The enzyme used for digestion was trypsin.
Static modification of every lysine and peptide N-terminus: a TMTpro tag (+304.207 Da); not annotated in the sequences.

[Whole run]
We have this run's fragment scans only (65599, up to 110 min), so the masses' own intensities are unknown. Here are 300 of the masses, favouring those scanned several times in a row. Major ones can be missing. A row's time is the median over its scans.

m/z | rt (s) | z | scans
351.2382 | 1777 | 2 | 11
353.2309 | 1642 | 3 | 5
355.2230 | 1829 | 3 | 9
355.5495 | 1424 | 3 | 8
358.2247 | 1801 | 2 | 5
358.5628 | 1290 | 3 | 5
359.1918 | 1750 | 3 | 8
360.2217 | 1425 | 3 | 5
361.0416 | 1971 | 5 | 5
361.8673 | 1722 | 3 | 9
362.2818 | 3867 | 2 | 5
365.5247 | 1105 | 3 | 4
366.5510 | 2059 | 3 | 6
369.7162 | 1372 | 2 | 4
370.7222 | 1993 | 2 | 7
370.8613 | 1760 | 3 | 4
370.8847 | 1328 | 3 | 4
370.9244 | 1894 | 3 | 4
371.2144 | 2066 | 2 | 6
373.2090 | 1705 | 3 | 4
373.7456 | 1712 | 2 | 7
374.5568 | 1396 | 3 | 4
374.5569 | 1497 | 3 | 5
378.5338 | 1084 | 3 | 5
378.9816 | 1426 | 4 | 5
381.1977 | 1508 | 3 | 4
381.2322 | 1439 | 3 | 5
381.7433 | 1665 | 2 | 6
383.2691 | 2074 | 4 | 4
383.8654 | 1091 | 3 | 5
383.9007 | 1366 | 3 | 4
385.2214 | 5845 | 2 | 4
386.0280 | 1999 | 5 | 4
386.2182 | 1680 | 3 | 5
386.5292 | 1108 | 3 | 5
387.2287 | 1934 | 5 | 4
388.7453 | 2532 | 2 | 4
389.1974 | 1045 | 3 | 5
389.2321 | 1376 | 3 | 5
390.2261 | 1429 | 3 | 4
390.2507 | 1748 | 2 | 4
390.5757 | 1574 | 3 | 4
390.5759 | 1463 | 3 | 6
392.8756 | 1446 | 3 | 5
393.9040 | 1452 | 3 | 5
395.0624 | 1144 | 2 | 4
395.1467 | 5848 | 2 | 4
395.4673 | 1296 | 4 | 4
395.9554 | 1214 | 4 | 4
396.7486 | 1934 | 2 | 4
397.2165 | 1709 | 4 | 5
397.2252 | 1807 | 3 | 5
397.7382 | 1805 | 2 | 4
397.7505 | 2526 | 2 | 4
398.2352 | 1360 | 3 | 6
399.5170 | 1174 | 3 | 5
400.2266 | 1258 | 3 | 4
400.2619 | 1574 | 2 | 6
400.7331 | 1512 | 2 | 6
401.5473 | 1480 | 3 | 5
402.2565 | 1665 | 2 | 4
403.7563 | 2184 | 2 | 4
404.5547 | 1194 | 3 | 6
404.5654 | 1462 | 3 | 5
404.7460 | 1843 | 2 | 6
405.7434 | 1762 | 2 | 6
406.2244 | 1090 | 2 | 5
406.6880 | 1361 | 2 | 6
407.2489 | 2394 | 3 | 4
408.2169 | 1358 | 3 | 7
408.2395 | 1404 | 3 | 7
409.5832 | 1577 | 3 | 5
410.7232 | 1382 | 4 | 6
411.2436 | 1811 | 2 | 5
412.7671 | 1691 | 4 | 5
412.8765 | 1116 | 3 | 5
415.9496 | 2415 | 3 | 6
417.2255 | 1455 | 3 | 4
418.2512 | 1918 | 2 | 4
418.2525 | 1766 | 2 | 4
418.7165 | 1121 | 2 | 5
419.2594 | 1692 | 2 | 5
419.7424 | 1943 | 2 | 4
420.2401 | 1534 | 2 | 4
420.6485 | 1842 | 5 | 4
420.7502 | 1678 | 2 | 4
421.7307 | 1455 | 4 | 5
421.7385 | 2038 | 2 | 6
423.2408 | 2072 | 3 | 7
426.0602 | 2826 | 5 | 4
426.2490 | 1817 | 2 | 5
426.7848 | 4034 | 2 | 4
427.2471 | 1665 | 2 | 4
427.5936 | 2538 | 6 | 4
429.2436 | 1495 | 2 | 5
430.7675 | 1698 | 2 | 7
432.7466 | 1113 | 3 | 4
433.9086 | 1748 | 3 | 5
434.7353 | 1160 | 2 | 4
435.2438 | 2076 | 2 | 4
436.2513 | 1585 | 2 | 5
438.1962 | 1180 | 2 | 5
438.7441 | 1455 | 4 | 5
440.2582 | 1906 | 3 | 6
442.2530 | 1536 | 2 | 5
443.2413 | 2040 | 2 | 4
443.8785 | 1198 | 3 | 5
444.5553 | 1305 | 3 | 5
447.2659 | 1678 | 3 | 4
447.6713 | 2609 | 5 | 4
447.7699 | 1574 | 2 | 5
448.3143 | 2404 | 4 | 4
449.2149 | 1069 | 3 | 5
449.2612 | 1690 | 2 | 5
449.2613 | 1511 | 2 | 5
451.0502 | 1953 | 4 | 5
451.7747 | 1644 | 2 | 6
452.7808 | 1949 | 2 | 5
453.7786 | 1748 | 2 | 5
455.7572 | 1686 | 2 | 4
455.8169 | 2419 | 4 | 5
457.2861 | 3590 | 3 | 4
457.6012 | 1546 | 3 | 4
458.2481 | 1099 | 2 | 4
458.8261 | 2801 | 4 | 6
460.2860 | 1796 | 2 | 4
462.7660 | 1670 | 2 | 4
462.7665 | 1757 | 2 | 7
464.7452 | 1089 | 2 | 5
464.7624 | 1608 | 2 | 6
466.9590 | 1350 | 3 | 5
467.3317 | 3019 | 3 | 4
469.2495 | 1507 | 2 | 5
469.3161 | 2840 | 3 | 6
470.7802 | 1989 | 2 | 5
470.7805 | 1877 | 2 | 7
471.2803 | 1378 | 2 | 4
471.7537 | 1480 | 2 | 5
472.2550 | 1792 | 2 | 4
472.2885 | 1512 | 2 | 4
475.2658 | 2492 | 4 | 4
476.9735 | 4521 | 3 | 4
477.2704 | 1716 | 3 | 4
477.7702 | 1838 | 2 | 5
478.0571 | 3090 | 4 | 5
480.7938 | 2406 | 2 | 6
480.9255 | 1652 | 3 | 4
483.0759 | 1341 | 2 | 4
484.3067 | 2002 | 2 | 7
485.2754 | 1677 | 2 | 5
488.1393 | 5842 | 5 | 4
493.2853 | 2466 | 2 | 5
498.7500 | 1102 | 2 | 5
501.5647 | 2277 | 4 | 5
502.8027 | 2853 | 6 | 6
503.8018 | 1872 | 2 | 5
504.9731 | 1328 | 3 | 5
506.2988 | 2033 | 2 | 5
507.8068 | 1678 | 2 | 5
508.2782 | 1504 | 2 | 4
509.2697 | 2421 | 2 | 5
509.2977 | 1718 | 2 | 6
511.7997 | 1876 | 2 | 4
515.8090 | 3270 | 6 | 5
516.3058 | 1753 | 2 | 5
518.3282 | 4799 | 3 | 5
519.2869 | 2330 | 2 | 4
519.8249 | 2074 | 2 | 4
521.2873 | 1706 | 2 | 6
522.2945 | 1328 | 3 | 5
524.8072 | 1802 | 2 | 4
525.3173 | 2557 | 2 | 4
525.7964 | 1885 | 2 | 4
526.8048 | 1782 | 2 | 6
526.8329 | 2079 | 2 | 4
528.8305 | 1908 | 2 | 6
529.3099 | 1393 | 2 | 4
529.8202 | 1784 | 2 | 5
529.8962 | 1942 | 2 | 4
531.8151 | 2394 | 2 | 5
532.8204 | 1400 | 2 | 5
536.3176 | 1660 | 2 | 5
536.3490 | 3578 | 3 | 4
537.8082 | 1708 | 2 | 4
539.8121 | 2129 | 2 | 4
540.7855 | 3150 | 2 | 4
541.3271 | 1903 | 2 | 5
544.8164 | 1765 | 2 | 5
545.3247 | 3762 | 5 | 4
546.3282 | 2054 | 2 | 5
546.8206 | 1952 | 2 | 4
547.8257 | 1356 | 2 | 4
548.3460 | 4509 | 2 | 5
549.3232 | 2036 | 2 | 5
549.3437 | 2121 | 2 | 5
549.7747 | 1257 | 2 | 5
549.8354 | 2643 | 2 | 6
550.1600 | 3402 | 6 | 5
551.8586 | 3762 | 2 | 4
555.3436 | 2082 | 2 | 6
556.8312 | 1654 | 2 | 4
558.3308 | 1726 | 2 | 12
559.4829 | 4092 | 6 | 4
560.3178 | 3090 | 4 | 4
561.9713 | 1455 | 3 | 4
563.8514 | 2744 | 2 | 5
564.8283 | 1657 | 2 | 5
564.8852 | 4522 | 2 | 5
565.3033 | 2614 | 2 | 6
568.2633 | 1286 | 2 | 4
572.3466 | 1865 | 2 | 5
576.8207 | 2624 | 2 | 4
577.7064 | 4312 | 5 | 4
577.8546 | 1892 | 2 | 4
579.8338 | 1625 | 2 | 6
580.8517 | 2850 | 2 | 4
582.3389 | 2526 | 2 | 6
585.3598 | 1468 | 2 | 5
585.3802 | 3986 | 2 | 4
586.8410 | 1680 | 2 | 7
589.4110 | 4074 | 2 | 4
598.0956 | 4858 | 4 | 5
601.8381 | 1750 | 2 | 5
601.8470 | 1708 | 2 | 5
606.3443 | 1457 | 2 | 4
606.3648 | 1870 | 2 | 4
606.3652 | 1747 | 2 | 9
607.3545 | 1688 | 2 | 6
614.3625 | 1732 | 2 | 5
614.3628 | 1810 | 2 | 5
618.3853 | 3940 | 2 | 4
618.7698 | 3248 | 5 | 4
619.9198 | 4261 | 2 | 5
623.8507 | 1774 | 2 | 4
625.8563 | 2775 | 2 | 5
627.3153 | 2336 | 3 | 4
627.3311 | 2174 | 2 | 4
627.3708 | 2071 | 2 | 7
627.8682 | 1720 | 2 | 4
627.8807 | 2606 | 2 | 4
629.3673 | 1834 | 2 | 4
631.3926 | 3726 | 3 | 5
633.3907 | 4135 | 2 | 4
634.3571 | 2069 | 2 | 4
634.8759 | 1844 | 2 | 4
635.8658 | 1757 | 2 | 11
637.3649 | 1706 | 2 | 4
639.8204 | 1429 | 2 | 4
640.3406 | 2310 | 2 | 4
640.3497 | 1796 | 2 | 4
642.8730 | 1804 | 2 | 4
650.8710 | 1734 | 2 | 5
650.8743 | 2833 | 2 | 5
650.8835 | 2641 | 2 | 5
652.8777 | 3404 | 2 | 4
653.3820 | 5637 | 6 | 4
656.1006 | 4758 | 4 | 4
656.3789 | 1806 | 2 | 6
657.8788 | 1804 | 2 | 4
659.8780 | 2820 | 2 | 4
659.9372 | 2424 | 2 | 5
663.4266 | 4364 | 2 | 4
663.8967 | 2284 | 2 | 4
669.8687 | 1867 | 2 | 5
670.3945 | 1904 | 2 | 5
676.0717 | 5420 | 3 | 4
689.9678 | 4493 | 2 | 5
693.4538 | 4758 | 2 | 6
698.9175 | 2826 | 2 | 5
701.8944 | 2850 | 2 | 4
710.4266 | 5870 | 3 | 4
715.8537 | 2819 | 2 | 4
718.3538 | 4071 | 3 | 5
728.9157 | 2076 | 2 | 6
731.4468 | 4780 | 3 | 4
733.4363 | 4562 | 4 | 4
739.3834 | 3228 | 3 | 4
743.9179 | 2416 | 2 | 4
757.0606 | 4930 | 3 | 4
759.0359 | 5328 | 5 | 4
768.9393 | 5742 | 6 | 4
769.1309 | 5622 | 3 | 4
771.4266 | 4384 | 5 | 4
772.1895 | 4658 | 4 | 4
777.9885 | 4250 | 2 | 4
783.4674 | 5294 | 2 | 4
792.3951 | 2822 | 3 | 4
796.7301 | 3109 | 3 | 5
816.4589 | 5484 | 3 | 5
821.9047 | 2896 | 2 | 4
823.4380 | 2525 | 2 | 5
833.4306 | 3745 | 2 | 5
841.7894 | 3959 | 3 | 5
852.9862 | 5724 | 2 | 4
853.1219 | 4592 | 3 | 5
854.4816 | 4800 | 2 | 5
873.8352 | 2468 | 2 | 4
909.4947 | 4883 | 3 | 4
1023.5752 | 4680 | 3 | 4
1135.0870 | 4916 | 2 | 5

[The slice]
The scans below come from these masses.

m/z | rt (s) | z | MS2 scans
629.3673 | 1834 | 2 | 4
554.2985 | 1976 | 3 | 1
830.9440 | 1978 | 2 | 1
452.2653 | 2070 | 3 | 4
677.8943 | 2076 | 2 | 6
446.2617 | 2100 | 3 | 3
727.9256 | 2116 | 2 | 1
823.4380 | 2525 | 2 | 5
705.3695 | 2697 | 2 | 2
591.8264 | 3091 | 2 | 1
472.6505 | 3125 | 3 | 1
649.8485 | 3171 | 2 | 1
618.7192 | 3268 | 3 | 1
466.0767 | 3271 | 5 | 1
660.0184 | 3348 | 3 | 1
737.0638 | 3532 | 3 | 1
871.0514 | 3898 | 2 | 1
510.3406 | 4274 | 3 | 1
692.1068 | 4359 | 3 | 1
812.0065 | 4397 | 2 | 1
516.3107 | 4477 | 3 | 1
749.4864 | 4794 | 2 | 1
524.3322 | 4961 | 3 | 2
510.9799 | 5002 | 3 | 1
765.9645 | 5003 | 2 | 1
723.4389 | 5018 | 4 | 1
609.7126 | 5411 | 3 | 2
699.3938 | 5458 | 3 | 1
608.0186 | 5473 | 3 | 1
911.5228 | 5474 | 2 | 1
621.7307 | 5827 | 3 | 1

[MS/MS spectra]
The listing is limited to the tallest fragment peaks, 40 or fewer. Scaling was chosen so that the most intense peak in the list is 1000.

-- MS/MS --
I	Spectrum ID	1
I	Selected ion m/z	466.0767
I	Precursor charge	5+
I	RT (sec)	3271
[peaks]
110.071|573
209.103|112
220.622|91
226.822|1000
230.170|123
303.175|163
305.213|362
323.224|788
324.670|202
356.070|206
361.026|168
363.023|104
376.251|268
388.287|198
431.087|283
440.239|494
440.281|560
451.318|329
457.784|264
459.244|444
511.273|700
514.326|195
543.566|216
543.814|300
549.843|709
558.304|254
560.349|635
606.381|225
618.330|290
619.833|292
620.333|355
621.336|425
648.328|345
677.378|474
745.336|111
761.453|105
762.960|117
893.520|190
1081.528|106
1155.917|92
Peptide call: no confident match

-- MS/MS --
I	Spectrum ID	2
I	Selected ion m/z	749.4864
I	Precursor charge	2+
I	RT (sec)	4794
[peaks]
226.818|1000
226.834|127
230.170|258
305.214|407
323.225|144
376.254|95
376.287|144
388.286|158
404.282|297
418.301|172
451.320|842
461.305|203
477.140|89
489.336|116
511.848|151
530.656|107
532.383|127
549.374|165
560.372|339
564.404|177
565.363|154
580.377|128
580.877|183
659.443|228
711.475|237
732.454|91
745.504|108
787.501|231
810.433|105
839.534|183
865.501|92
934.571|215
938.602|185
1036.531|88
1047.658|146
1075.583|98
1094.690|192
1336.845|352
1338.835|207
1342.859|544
Peptide call: VGVVQFIK
Confidence: 99%
Matched peaks:
305.214,intact tag
376.287,a1
404.282,b1
451.320,y1
461.305,b2
532.383,a3
560.372,b3
564.404,y2
659.443,b4
711.475,y3
787.501,b5
839.534,y4
934.571,b6
938.602,y5
1047.658,b7
1094.690,y7

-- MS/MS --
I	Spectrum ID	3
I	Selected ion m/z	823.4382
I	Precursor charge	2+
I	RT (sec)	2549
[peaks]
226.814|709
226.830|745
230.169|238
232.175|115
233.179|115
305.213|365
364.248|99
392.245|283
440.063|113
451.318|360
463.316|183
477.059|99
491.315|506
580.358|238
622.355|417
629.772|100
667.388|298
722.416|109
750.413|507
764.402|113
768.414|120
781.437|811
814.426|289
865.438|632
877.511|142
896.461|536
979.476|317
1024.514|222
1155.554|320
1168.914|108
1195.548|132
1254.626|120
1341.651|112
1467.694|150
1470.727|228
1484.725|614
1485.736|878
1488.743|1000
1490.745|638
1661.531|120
Peptide call: SVMQN[Deamidated]NSEK
Confidence: 99%
Matched peaks:
305.213,intact tag
364.248,a1
392.245,b1
451.318,y1
463.316,a2
491.315,b2
580.358,y2
622.355,b3
667.388,y3
722.416,a4
750.413,b4
764.402,y4-NH3
781.437,y4
814.426,prec-H2O++
865.438,b5
896.461,y5
979.476,b6
1024.514,y6
1155.554,y7
1195.548,b8
1254.626,y8

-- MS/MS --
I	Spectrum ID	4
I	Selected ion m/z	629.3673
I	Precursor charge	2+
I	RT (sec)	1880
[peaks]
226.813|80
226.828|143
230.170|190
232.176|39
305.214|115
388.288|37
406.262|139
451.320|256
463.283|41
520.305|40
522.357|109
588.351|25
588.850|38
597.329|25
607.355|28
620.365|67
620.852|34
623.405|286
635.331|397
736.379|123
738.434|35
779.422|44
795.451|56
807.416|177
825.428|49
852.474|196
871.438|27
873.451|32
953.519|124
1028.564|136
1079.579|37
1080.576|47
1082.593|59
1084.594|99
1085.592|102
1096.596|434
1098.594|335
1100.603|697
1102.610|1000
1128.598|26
Peptide call: TGGDTAK
Confidence: 95%
Matched peaks:
305.214,intact tag
406.262,b1
451.320,y1
463.283,b2
520.305,b3
522.357,y2
620.365,prec-H2O++
620.852,prec-NH3++
623.405,y3
635.331,b4
736.379,b5
738.434,y4
779.422,a6
795.451,y5
807.416,b6
852.474,y6

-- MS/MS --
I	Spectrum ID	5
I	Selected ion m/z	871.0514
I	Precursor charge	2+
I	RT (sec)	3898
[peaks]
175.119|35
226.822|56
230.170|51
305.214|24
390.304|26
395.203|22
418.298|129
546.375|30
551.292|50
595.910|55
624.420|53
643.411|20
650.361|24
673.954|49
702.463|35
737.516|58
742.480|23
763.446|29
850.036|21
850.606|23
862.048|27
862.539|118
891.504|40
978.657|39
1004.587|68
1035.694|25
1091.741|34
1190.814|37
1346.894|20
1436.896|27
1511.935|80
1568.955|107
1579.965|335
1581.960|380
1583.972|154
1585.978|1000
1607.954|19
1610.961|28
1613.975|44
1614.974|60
Peptide call: KLQLVGVGYR
Confidence: 99%
Matched peaks:
175.119,y1
305.214,intact tag
395.203,y3
551.292,y5
595.910,b5++
624.420,b6++
650.361,y6
673.954,b7++
702.463,b8++
737.516,b1
763.446,y7
850.606,b2
862.048,prec-H2O++
862.539,prec-NH3++
891.504,y8
978.657,b3
1004.587,y9
1091.741,b4
1190.814,b5
1346.894,b7

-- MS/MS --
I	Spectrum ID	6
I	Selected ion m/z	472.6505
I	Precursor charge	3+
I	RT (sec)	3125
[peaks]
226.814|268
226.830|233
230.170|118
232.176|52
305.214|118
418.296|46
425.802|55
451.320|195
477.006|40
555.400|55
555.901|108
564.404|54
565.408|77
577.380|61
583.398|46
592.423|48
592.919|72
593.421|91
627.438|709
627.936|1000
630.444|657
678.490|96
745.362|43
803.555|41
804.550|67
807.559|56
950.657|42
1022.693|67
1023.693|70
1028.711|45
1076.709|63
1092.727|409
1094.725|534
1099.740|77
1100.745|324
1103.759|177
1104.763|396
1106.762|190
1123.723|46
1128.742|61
Peptide call: no peptide assigned

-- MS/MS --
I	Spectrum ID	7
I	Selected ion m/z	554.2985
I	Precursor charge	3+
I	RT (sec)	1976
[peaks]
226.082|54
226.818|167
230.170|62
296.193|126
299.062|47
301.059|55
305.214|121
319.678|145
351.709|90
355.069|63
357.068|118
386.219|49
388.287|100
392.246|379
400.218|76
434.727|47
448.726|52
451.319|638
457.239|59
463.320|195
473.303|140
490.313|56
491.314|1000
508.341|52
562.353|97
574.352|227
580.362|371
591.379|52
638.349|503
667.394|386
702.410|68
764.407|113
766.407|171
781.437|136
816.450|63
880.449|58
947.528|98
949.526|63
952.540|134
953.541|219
Compared with scan 3, this peptide measures about 15.01 Da heavier. Recurring here: scan 3's b1, b2, y1, y2, y3 and y4. Shifted by that mass: that scan's b5 to 880.449.
Peptide call: SVM[Oxidation]QNNSEK
Confidence: 99%
Matched peaks:
305.214,intact tag
392.246,b1
451.319,y1
463.320,a2
473.303,b2-H2O
491.314,b2
562.353,y2-H2O
574.352,b3-CH4SO
580.362,y2
638.349,b3
667.394,y3
702.410,b4-CH4SO
764.407,y4-NH3
766.407,b4
781.437,y4
816.450,b5-CH4SO
880.449,b5

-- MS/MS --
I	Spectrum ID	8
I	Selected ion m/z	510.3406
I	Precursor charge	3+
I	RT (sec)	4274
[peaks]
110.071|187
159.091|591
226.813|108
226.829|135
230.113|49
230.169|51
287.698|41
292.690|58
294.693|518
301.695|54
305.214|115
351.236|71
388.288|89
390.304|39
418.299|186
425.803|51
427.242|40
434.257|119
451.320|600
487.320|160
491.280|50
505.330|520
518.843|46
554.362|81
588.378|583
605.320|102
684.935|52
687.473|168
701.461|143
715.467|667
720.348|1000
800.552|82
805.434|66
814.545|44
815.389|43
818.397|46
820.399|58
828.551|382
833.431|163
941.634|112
Peptide call: LSPLLIHK
Confidence: 50%
Other candidates: ISPLLIHK (prob. 50%)
The sequence fits with Ile and with Leu.
Matched peaks (best match):
110.071,immonium H
294.693,y2++
305.214,intact tag
351.236,y3++
390.304,a1
418.299,b1
451.320,y1
487.320,b2-H2O
505.330,b2
588.378,y2
687.473,a4
701.461,y3
715.467,b4
800.552,a5
814.545,y4
828.551,b5
941.634,b6

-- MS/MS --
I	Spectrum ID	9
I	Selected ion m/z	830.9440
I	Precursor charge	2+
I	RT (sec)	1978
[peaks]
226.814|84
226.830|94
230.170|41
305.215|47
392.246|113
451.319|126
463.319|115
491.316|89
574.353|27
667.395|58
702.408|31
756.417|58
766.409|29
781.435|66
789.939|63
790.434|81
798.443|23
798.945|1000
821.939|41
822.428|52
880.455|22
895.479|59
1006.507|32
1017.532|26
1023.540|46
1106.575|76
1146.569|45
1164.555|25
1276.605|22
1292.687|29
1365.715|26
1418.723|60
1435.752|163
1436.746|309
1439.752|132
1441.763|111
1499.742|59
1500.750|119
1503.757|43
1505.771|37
The same neutral mass as scan 7, in a different charge state and at about the same time. The peaks in common include scan 7's b1, b2, b4, b5, y1, y3 and y4.
Peptide call: SVM[Oxidation]QNNSEK
Confidence: 99%
Matched peaks:
305.215,intact tag
392.246,b1
451.319,y1
463.319,a2
491.316,b2
574.353,b3-CH4SO
667.395,y3
702.408,b4-CH4SO
766.409,b4
781.435,y4
798.945,prec-CH4SO++
821.939,prec-H2O++
822.428,prec-NH3++
880.455,b5
895.479,y5
1006.507,y6-NH3
1017.532,b7-CH4SO
1023.540,y6
1106.575,y7-CH4SO
1146.569,b8-CH4SO

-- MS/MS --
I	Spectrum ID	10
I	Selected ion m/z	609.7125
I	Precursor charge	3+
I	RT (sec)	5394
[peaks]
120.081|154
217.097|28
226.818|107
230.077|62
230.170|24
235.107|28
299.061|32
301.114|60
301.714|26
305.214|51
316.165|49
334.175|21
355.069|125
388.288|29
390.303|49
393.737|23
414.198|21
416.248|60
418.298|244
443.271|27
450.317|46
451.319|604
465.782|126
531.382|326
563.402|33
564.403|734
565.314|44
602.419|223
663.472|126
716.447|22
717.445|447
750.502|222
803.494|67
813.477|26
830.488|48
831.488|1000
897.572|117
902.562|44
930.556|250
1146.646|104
Peptide call: IIADNVFSVLK
Confidence: 99%
Matched peaks:
120.081,immonium F
217.097,int. FS-H2O
230.077,int. DN
235.107,int. FS
301.114,int. ADN
305.214,intact tag
316.165,int. VFS-H2O
334.175,int. VFS
390.303,a1
414.198,int. IADN
418.298,b1
451.319,y1
531.382,b2
564.403,y2
602.419,b3
663.472,y3
717.445,b4
750.502,y4
803.494,a5
813.477,b5-H2O
831.488,b5
897.572,y5
902.562,a6
930.556,b6
1146.646,b8-H2O

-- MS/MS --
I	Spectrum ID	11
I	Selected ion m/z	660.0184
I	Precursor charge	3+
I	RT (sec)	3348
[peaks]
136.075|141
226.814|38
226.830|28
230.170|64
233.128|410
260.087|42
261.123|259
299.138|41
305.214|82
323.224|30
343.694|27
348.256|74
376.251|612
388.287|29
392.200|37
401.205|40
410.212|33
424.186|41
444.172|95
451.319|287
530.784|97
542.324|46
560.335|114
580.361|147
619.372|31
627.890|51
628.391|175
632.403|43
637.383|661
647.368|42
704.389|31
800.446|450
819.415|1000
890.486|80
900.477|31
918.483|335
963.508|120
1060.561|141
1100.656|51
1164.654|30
Peptide call: APSSGDVPYYGEK
Confidence: 99%
Matched peaks:
136.075,immonium Y
233.128,int. PY-CO
260.087,int. SGD
261.123,int. PY
305.214,intact tag
348.256,a1
376.251,b1
424.186,int. PYY
444.172,int. PSSGD
451.319,y1
530.784,y6++
542.324,b3-H2O
560.335,b3
580.361,y2
619.372,y3-H2O
637.383,y3
647.368,b4
704.389,b5
800.446,y4
819.415,b6
890.486,a7
900.477,b7-H2O
918.483,b7
963.508,y5
1060.561,y6

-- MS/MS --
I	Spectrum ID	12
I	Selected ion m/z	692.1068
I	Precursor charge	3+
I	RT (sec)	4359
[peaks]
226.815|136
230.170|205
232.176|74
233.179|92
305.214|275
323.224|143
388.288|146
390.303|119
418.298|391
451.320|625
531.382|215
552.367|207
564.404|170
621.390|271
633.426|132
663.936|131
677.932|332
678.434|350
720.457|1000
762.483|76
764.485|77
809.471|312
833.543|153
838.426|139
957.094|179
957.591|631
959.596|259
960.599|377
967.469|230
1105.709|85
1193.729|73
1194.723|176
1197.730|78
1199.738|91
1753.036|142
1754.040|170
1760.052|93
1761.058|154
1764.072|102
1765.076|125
Peptide call: LLYDKLPATK
Confidence: 99%
Matched peaks:
305.214,intact tag
390.303,a1
418.298,b1
451.320,y1
531.382,b2
552.367,y2
621.390,b5++
633.426,y6++
677.932,b6++
678.434,b6++ iso1
720.457,y4
809.471,b4
833.543,y5

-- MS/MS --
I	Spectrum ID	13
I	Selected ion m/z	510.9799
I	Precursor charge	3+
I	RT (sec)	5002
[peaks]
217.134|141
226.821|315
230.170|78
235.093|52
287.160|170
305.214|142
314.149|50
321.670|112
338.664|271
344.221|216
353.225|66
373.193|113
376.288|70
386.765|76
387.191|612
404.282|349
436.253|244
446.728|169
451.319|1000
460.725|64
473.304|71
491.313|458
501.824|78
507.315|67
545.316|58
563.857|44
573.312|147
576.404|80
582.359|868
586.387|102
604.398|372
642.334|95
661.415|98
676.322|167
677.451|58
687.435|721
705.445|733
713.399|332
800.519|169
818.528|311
Peptide call: VSLTLMMK
Confidence: 99%
Matched peaks:
305.214,intact tag
376.288,a1
404.282,b1
451.319,y1
473.304,b2-H2O
491.313,b2
576.404,a3
582.359,y2
586.387,b3-H2O
604.398,b3
677.451,a4
687.435,b4-H2O
705.445,b4
713.399,y3
800.519,b5-H2O
818.528,b5

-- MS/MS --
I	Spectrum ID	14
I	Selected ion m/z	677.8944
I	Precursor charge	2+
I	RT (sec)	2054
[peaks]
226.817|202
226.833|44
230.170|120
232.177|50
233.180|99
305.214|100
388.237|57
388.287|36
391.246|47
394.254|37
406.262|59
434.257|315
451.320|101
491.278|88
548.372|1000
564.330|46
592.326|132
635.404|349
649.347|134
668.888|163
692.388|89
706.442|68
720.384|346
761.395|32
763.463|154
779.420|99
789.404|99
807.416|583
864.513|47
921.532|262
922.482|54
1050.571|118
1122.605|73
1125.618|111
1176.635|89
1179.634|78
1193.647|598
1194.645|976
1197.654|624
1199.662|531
Peptide call: EGTGASPK
Confidence: 99%
Matched peaks:
305.214,intact tag
406.262,a1
434.257,b1
451.320,y1
491.278,b2
548.372,y2
564.330,a3
592.326,b3
635.404,y3
649.347,b4
668.888,prec-H2O++
692.388,a5
706.442,y4
720.384,b5
763.463,y5
779.420,a6
789.404,b6-H2O
807.416,b6
864.513,y6
921.532,y7

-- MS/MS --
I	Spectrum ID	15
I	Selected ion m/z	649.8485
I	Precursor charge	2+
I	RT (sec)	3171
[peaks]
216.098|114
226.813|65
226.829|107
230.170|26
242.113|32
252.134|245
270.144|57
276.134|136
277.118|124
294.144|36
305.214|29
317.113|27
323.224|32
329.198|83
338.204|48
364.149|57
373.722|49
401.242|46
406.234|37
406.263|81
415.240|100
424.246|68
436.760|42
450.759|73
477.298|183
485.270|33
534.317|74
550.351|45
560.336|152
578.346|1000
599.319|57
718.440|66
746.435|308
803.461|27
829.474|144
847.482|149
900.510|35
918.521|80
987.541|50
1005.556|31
Peptide call: TATPATASQF
Confidence: 99%
Matched peaks:
216.098,int. SQ
252.134,int. ATP-H2O
270.144,int. ATP
276.134,y2-H2O
277.118,y2-NH3
294.144,y2
305.214,intact tag
364.149,y3-NH3
406.263,b1
477.298,b2
550.351,a3
560.336,b3-H2O
578.346,b3
718.440,a5
746.435,b5
829.474,b6-H2O
847.482,b6
900.510,b7-H2O
918.521,b7
987.541,b8-H2O
1005.556,b8

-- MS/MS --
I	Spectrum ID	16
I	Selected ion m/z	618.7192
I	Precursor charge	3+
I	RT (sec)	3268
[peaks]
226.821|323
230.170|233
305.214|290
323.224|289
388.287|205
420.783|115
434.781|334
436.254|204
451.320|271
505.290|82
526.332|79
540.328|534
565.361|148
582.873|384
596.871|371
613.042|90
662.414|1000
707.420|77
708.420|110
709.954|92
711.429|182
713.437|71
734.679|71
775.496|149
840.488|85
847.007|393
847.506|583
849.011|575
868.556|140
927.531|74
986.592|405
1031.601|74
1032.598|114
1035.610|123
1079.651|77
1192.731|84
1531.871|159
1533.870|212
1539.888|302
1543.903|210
Peptide call: MKPNLPNK
Confidence: 99%
Matched peaks:
305.214,intact tag
434.781,b2++
436.254,b1
451.320,y1
540.328,b4++
565.361,y2
596.871,b5++
613.042,prec-NH3+++
662.414,y3
709.954,y7++
775.496,y4
868.556,b2
986.592,y6
1079.651,b4
1192.731,b5

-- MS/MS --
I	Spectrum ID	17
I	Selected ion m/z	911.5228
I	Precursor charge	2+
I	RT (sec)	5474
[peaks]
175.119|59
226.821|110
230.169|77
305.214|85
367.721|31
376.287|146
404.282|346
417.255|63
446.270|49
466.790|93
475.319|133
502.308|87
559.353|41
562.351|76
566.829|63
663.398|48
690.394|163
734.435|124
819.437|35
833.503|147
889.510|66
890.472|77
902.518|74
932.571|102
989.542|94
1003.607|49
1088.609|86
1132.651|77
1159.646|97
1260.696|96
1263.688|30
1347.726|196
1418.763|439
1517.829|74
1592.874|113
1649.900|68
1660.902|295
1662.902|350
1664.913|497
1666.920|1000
Peptide call: VASTAVVAEMLGLTR
Confidence: 99%
Matched peaks:
175.119,y1
305.214,intact tag
376.287,a1
404.282,b1
446.270,y4
475.319,b2
559.353,y5
562.351,b3
663.398,b4
690.394,y6
734.435,b5
819.437,y7
833.503,b6
890.472,y8
902.518,prec-H2O++
932.571,b7
989.542,y9
1003.607,b8
1088.609,y10
1132.651,b9
1159.646,y11
1260.696,y12
1263.688,b10
1347.726,y13
1418.763,y14

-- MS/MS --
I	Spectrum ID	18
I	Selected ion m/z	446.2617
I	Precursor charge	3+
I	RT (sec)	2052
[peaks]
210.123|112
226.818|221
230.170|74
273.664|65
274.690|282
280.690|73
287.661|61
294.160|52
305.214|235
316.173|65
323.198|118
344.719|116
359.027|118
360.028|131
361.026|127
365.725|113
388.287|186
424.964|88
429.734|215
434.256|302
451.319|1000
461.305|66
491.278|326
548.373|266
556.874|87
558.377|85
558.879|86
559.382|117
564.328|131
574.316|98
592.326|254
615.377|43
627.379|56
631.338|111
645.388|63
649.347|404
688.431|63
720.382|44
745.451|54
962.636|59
Against scan 14, the neutral mass is about 18.01 Da lighter. The peaks in common include that scan's b1, b2, b3, b4, b5, y1 and y2. Shifted by that mass: that scan's y4 to 688.431, y5 to 745.451.
Peptide call: EGTGAS[Dehydrated]PK
Confidence: 90%
Matched peaks:
274.690,y2++
305.214,intact tag
344.719,y4++
434.256,b1
451.319,y1
491.278,b2
548.373,y2
564.328,a3
574.316,b3-H2O
592.326,b3
631.338,b4-H2O
649.347,b4
688.431,y4
720.382,b5
745.451,y5

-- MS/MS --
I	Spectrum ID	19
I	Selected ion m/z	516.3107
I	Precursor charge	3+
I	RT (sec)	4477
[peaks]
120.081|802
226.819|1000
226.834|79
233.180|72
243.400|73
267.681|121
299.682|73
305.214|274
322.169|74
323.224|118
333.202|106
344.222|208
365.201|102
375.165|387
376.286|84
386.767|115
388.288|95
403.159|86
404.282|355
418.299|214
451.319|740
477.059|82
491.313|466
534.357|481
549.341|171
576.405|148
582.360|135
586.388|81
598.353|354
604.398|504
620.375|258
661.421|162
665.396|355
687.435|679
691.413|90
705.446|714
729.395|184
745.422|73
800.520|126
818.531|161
Relative to scan 13, the neutral mass is about 15.99 Da heavier. The peaks in common include scan 13's b1, b2, b3, b4, b5 and y1. Moved by the same mass: that scan's y2 to 598.353, y3 to 729.395.
Peptide call: VSLTLMM[Oxidation]K
Confidence: 85%
Other candidates: VSLTLM[Oxidation]MK (prob. 15%)
The fragments leave the site open.
Matched peaks (best match):
267.681,y2-CH4SO++
299.682,y2++
305.214,intact tag
333.202,y3-CH4SO++
365.201,y3++
376.286,a1
404.282,b1
451.319,y1
491.313,b2
534.357,y2-CH4SO
576.405,a3
586.388,b3-H2O
598.353,y2
604.398,b3
665.396,y3-CH4SO
687.435,b4-H2O
705.446,b4
729.395,y3
800.520,b5-H2O
818.531,b5

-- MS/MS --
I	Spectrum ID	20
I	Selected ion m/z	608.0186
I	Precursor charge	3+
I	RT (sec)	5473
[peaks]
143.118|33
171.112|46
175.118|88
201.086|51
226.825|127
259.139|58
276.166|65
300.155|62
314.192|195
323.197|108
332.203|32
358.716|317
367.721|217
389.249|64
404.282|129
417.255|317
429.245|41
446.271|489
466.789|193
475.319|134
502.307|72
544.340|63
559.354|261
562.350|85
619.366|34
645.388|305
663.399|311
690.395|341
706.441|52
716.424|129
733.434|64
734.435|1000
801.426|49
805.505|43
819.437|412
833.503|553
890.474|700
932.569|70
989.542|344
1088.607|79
Same neutral mass as scan 17, in a different charge state and at about the same time. The peaks in common include scan 17's y1, y4, y5, y6, y7, y8, y9 and y10.
Peptide call: VASTAVVAEMLGLTR
Confidence: 99%
Matched peaks:
143.118,int. AV-CO
171.112,int. AV
175.118,y1
201.086,int. AE
259.139,y2-NH3
276.166,y2
300.155,int. VAE
389.249,y3
404.282,b1
429.245,y4-NH3
446.271,y4
475.319,b2
544.340,b3-H2O
559.354,y5
562.350,b3
645.388,b4-H2O
663.399,b4
690.395,y6
706.441,a5
716.424,b5-H2O
734.435,b5
801.426,y7-H2O
805.505,a6
819.437,y7
833.503,b6
890.474,y8
932.569,b7
989.542,y9
1088.607,y10

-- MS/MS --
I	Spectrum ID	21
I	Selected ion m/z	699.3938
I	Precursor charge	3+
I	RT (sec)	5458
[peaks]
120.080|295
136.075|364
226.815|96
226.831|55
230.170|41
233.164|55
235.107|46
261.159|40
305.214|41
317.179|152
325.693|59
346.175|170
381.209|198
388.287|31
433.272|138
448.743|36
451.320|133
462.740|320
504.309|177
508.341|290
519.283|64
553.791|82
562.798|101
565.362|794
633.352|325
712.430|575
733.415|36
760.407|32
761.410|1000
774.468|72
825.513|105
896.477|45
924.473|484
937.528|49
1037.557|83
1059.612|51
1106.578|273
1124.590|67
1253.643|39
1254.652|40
Peptide call: QAEQYISFLFGGK
Confidence: 99%
Matched peaks:
120.080,immonium F
136.075,immonium Y
233.164,int. FL-CO
235.107,int. SF
261.159,int. FL
305.214,intact tag
433.272,b1
451.320,y1
504.309,b2
508.341,y2
565.362,y3
633.352,b3
712.430,y4
733.415,a4
761.410,b4
825.513,y5
896.477,a5
924.473,b5
1037.557,b6
1059.612,y7
1106.578,b7-H2O
1124.590,b7
1253.643,b8-H2O
1254.652,b8-H2O iso1

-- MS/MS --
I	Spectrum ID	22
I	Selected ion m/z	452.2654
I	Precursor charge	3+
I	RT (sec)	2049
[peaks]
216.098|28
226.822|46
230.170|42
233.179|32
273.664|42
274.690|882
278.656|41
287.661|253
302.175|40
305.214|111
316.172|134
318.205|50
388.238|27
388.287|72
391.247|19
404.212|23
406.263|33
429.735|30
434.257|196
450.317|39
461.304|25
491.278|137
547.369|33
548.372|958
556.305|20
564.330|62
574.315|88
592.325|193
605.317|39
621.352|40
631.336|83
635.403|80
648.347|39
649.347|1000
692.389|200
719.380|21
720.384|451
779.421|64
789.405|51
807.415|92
The same neutral mass as scan 14, at another charge and at about the same time. The peaks in common include scan 14's b1, b2, b3, b4, b5, b6, y2 and y3.
Peptide call: EGTGASPK
Confidence: 99%
Matched peaks:
216.098,int. GTG
274.690,y2++
305.214,intact tag
318.205,y3++
406.263,a1
434.257,b1
491.278,b2
548.372,y2
564.330,a3
574.315,b3-H2O
592.325,b3
621.352,a4
631.336,b4-H2O
635.403,y3
649.347,b4
692.389,a5
720.384,b5
779.421,a6
789.405,b6-H2O
807.415,b6

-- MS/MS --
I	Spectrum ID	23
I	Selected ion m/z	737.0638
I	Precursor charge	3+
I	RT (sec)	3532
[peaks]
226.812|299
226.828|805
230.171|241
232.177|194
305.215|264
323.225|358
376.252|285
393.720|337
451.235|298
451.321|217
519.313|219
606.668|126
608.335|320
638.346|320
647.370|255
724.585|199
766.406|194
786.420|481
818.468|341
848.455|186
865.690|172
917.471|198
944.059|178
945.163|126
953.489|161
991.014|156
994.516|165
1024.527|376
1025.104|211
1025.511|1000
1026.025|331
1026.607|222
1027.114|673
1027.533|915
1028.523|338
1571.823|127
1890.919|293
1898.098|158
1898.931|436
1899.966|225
Peptide call: not identified

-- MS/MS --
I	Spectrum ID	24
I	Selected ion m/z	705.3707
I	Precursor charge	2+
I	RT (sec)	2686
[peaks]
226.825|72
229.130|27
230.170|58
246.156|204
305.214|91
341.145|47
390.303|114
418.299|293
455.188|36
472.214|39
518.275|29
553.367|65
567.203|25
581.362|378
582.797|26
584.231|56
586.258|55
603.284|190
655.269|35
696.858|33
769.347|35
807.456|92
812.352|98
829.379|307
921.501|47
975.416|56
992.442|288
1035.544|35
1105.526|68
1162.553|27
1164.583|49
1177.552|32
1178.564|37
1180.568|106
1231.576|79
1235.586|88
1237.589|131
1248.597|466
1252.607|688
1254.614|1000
Peptide call: LYPENNEAR
Confidence: 99%
Matched peaks:
229.130,y2-NH3
246.156,y2
305.214,intact tag
341.145,int. PEN
390.303,a1
418.299,b1
455.188,int. PENN
472.214,y4-NH3
553.367,a2
581.362,b2
584.231,int. PENNE
586.258,y5-NH3
603.284,y5
655.269,int. PENNEA
696.858,prec-NH3++
807.456,b4
812.352,y7-NH3
829.379,y7
921.501,b5
975.416,y8-NH3
992.442,y8
1035.544,b6
1164.583,b7

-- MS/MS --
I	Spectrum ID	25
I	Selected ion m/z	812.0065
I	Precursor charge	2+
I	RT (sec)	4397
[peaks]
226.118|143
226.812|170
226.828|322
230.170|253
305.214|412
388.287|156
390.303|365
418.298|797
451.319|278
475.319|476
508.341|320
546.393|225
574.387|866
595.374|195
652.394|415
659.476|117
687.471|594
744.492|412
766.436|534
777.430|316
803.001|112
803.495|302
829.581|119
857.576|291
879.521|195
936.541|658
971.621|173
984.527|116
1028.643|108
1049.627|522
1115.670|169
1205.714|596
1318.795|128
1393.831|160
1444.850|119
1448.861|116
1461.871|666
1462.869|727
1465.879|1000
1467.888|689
Peptide call: IGVLGLNGSGK
Confidence: 99%
Matched peaks:
305.214,intact tag
390.303,a1
418.298,b1
451.319,y1
475.319,b2
508.341,y2
546.393,a3
574.387,b3
595.374,y3
652.394,y4
659.476,a4
687.471,b4
744.492,b5
766.436,y5
803.001,prec-H2O++
803.495,prec-NH3++
829.581,a6
857.576,b6
879.521,y6
936.541,y7
971.621,b7
1028.643,b8
1049.627,y8
1115.670,b9
1205.714,y10

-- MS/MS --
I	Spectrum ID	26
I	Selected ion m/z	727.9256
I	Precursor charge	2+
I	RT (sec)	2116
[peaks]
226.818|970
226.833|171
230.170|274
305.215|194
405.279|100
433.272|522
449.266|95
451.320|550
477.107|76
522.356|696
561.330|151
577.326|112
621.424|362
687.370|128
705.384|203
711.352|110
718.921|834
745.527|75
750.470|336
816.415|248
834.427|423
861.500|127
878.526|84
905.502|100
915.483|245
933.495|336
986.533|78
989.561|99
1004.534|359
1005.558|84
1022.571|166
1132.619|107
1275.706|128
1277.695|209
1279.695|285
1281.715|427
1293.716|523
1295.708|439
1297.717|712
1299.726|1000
Peptide call: SNAQEVAK
Confidence: 40%
Other candidates: SNAQEAVK (prob. 20%); other (prob. 40%)
The order of two neighbouring residues is in doubt.
Matched peaks (best match):
305.215,intact tag
451.320,y1
522.356,y2
577.326,b3
621.424,y3
687.370,b4-H2O
705.384,b4
718.921,prec-H2O++
750.470,y4
816.415,b5-H2O
834.427,b5
861.500,y5-NH3
878.526,y5
905.502,a6
915.483,b6-H2O
933.495,b6
1004.534,b7

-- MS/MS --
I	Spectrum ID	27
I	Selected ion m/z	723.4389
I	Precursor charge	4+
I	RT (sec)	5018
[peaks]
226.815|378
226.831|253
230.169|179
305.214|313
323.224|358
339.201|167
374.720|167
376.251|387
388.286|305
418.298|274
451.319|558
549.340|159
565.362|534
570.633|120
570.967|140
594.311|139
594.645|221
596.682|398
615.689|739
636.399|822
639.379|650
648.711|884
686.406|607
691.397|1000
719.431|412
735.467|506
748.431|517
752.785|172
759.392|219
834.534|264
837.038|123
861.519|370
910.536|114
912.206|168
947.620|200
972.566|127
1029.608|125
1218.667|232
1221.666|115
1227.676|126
Peptide call: IMQAILEDHKGVIVVANK
Confidence: 99%
Matched peaks:
305.214,intact tag
418.298,b1
451.319,y1
549.340,b2
565.362,y2
596.682,b10+++
615.689,b11+++
636.399,y3
648.711,b12+++
686.406,b13+++
719.431,b14+++
735.467,y4
748.431,b4
834.534,y5
837.038,y10++
861.519,b5
947.620,y6
972.566,b12++
1218.667,b8

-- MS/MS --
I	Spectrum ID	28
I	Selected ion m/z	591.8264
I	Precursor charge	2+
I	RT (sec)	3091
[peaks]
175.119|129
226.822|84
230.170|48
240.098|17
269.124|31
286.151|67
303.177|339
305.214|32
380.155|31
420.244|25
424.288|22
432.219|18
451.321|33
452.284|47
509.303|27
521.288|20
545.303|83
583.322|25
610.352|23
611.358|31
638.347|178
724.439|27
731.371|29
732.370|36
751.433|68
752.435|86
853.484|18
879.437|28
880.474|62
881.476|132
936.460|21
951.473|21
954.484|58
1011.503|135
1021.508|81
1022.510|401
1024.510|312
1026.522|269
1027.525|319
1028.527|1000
Peptide call: FGEIEQR
Confidence: 99%
Matched peaks:
175.119,y1
286.151,y2-NH3
303.177,y2
305.214,intact tag
424.288,a1
432.219,y3
452.284,b1
509.303,b2
545.303,y4
610.352,a3
638.347,b3
731.371,y6
751.433,b4
880.474,b5

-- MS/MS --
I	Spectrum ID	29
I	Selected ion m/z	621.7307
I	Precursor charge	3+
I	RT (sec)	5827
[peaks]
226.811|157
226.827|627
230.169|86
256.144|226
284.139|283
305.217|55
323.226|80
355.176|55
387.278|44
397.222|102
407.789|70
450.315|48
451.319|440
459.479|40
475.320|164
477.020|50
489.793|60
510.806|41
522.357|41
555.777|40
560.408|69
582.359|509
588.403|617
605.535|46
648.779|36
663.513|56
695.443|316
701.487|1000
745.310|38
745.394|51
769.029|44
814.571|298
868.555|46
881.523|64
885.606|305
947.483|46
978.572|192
Peptide call: GLLIIAPWLMK
Confidence: 99%
Matched peaks:
256.144,int. PW-CO
284.139,int. PW
305.217,intact tag
355.176,int. APW
397.222,int. PWL
451.319,y1
475.320,b2
489.793,y5++
560.408,a3
582.359,y2
588.403,b3
695.443,y3
701.487,b4
814.571,b5
881.523,y4
885.606,b6
978.572,y5

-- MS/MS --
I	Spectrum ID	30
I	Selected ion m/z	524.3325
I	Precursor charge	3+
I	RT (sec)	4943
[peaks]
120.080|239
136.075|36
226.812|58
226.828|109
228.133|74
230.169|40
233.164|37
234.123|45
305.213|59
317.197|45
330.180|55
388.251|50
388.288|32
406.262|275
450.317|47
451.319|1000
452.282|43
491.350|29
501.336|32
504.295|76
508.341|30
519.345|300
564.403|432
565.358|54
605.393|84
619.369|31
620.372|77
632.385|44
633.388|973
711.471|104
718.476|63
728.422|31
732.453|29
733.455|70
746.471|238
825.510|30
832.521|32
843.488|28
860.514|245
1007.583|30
Peptide call: TLNLNFIK
Confidence: 99%
Matched peaks:
120.080,immonium F
228.133,int. LN
305.213,intact tag
406.262,b1
451.319,y1
491.350,a2
501.336,b2-H2O
519.345,b2
564.403,y2
605.393,a3
633.388,b3
711.471,y3
718.476,a4
746.471,b4
825.510,y4
832.521,a5
843.488,b5-NH3
860.514,b5
1007.583,b6
Probable co-eluting peptide: FPAIIYGGK/3 at m/z 525.32, with y2 508.341, y3 565.358, b3 620.372, y4 728.422, b4 733.455

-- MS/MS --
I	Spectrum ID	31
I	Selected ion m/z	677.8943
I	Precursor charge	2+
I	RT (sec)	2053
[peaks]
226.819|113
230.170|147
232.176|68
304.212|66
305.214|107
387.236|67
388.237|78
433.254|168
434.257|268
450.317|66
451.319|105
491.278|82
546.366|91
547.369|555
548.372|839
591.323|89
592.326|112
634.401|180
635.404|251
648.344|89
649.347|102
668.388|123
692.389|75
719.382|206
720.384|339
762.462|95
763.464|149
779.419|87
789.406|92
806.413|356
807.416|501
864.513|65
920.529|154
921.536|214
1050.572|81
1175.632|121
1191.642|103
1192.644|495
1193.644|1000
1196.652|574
The same precursor as scan 14 and at about the same time. The peaks in common include that scan's b5, b6, y1, y2, y3, y5, y6 and y7.
Peptide call: EGTGASPK
Confidence: 99%
Matched peaks:
305.214,intact tag
434.257,b1
451.319,y1
491.278,b2
548.372,y2
592.326,b3
635.404,y3
649.347,b4
692.389,a5
720.384,b5
763.464,y5
779.419,a6
789.406,b6-H2O
807.416,b6
864.513,y6
921.536,y7

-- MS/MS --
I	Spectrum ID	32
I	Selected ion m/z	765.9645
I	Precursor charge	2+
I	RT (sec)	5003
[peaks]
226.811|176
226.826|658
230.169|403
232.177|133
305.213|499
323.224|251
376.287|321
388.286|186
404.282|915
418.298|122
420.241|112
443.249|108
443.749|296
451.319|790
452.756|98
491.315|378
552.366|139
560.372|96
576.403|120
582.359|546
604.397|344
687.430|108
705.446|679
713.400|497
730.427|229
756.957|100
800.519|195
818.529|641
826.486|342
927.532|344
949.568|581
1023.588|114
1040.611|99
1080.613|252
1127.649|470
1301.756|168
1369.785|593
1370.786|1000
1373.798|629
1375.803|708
The same neutral mass as scan 13, at another charge and at about the same time. The peaks in common include that scan's b1, b2, b3, b4, b5, y1, y2 and y3.
Peptide call: VSLTLMMK
Confidence: 99%
Matched peaks:
305.213,intact tag
376.287,a1
404.282,b1
451.319,y1
491.315,b2
576.403,a3
582.359,y2
604.397,b3
687.430,b4-H2O
705.446,b4
713.400,y3
756.957,prec-H2O++
800.519,b5-H2O
818.529,b5
826.486,y4
927.532,y5
949.568,b6
1023.588,y6-NH3
1040.611,y6
1080.613,b7
1127.649,y7

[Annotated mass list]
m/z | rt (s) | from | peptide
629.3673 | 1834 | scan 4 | TGGDTAK
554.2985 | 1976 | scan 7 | SVM[Oxidation]QNNSEK
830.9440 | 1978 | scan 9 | SVM[Oxidation]QNNSEK
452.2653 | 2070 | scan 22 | EGTGASPK
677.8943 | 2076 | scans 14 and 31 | EGTGASPK
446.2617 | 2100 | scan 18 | EGTGAS[Dehydrated]PK
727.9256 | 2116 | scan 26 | SNAQEVAK (only a guess)
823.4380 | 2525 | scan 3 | SVMQN[Deamidated]NSEK
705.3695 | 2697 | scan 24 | LYPENNEAR
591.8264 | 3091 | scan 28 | FGEIEQR
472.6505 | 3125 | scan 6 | unknown
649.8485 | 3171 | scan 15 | TATPATASQF
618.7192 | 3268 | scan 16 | MKPNLPNK
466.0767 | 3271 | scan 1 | unknown
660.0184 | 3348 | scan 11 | APSSGDVPYYGEK
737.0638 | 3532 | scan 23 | unknown
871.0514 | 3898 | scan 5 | KLQLVGVGYR
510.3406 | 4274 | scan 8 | LSPLLIHK (I or L uncertain)
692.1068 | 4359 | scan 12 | LLYDKLPATK
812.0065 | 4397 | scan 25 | IGVLGLNGSGK
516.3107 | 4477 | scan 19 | VSLTLMM[Oxidation]K (site uncertain)
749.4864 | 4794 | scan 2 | VGVVQFIK
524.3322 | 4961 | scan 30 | TLNLNFIK
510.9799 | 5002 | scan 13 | VSLTLMMK
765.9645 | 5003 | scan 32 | VSLTLMMK
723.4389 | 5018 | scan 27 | IMQAILEDHKGVIVVANK
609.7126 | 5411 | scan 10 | IIADNVFSVLK
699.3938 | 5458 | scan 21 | QAEQYISFLFGGK
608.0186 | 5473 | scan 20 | VASTAVVAEMLGLTR
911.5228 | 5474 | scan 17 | VASTAVVAEMLGLTR
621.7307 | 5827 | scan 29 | GLLIIAPWLMK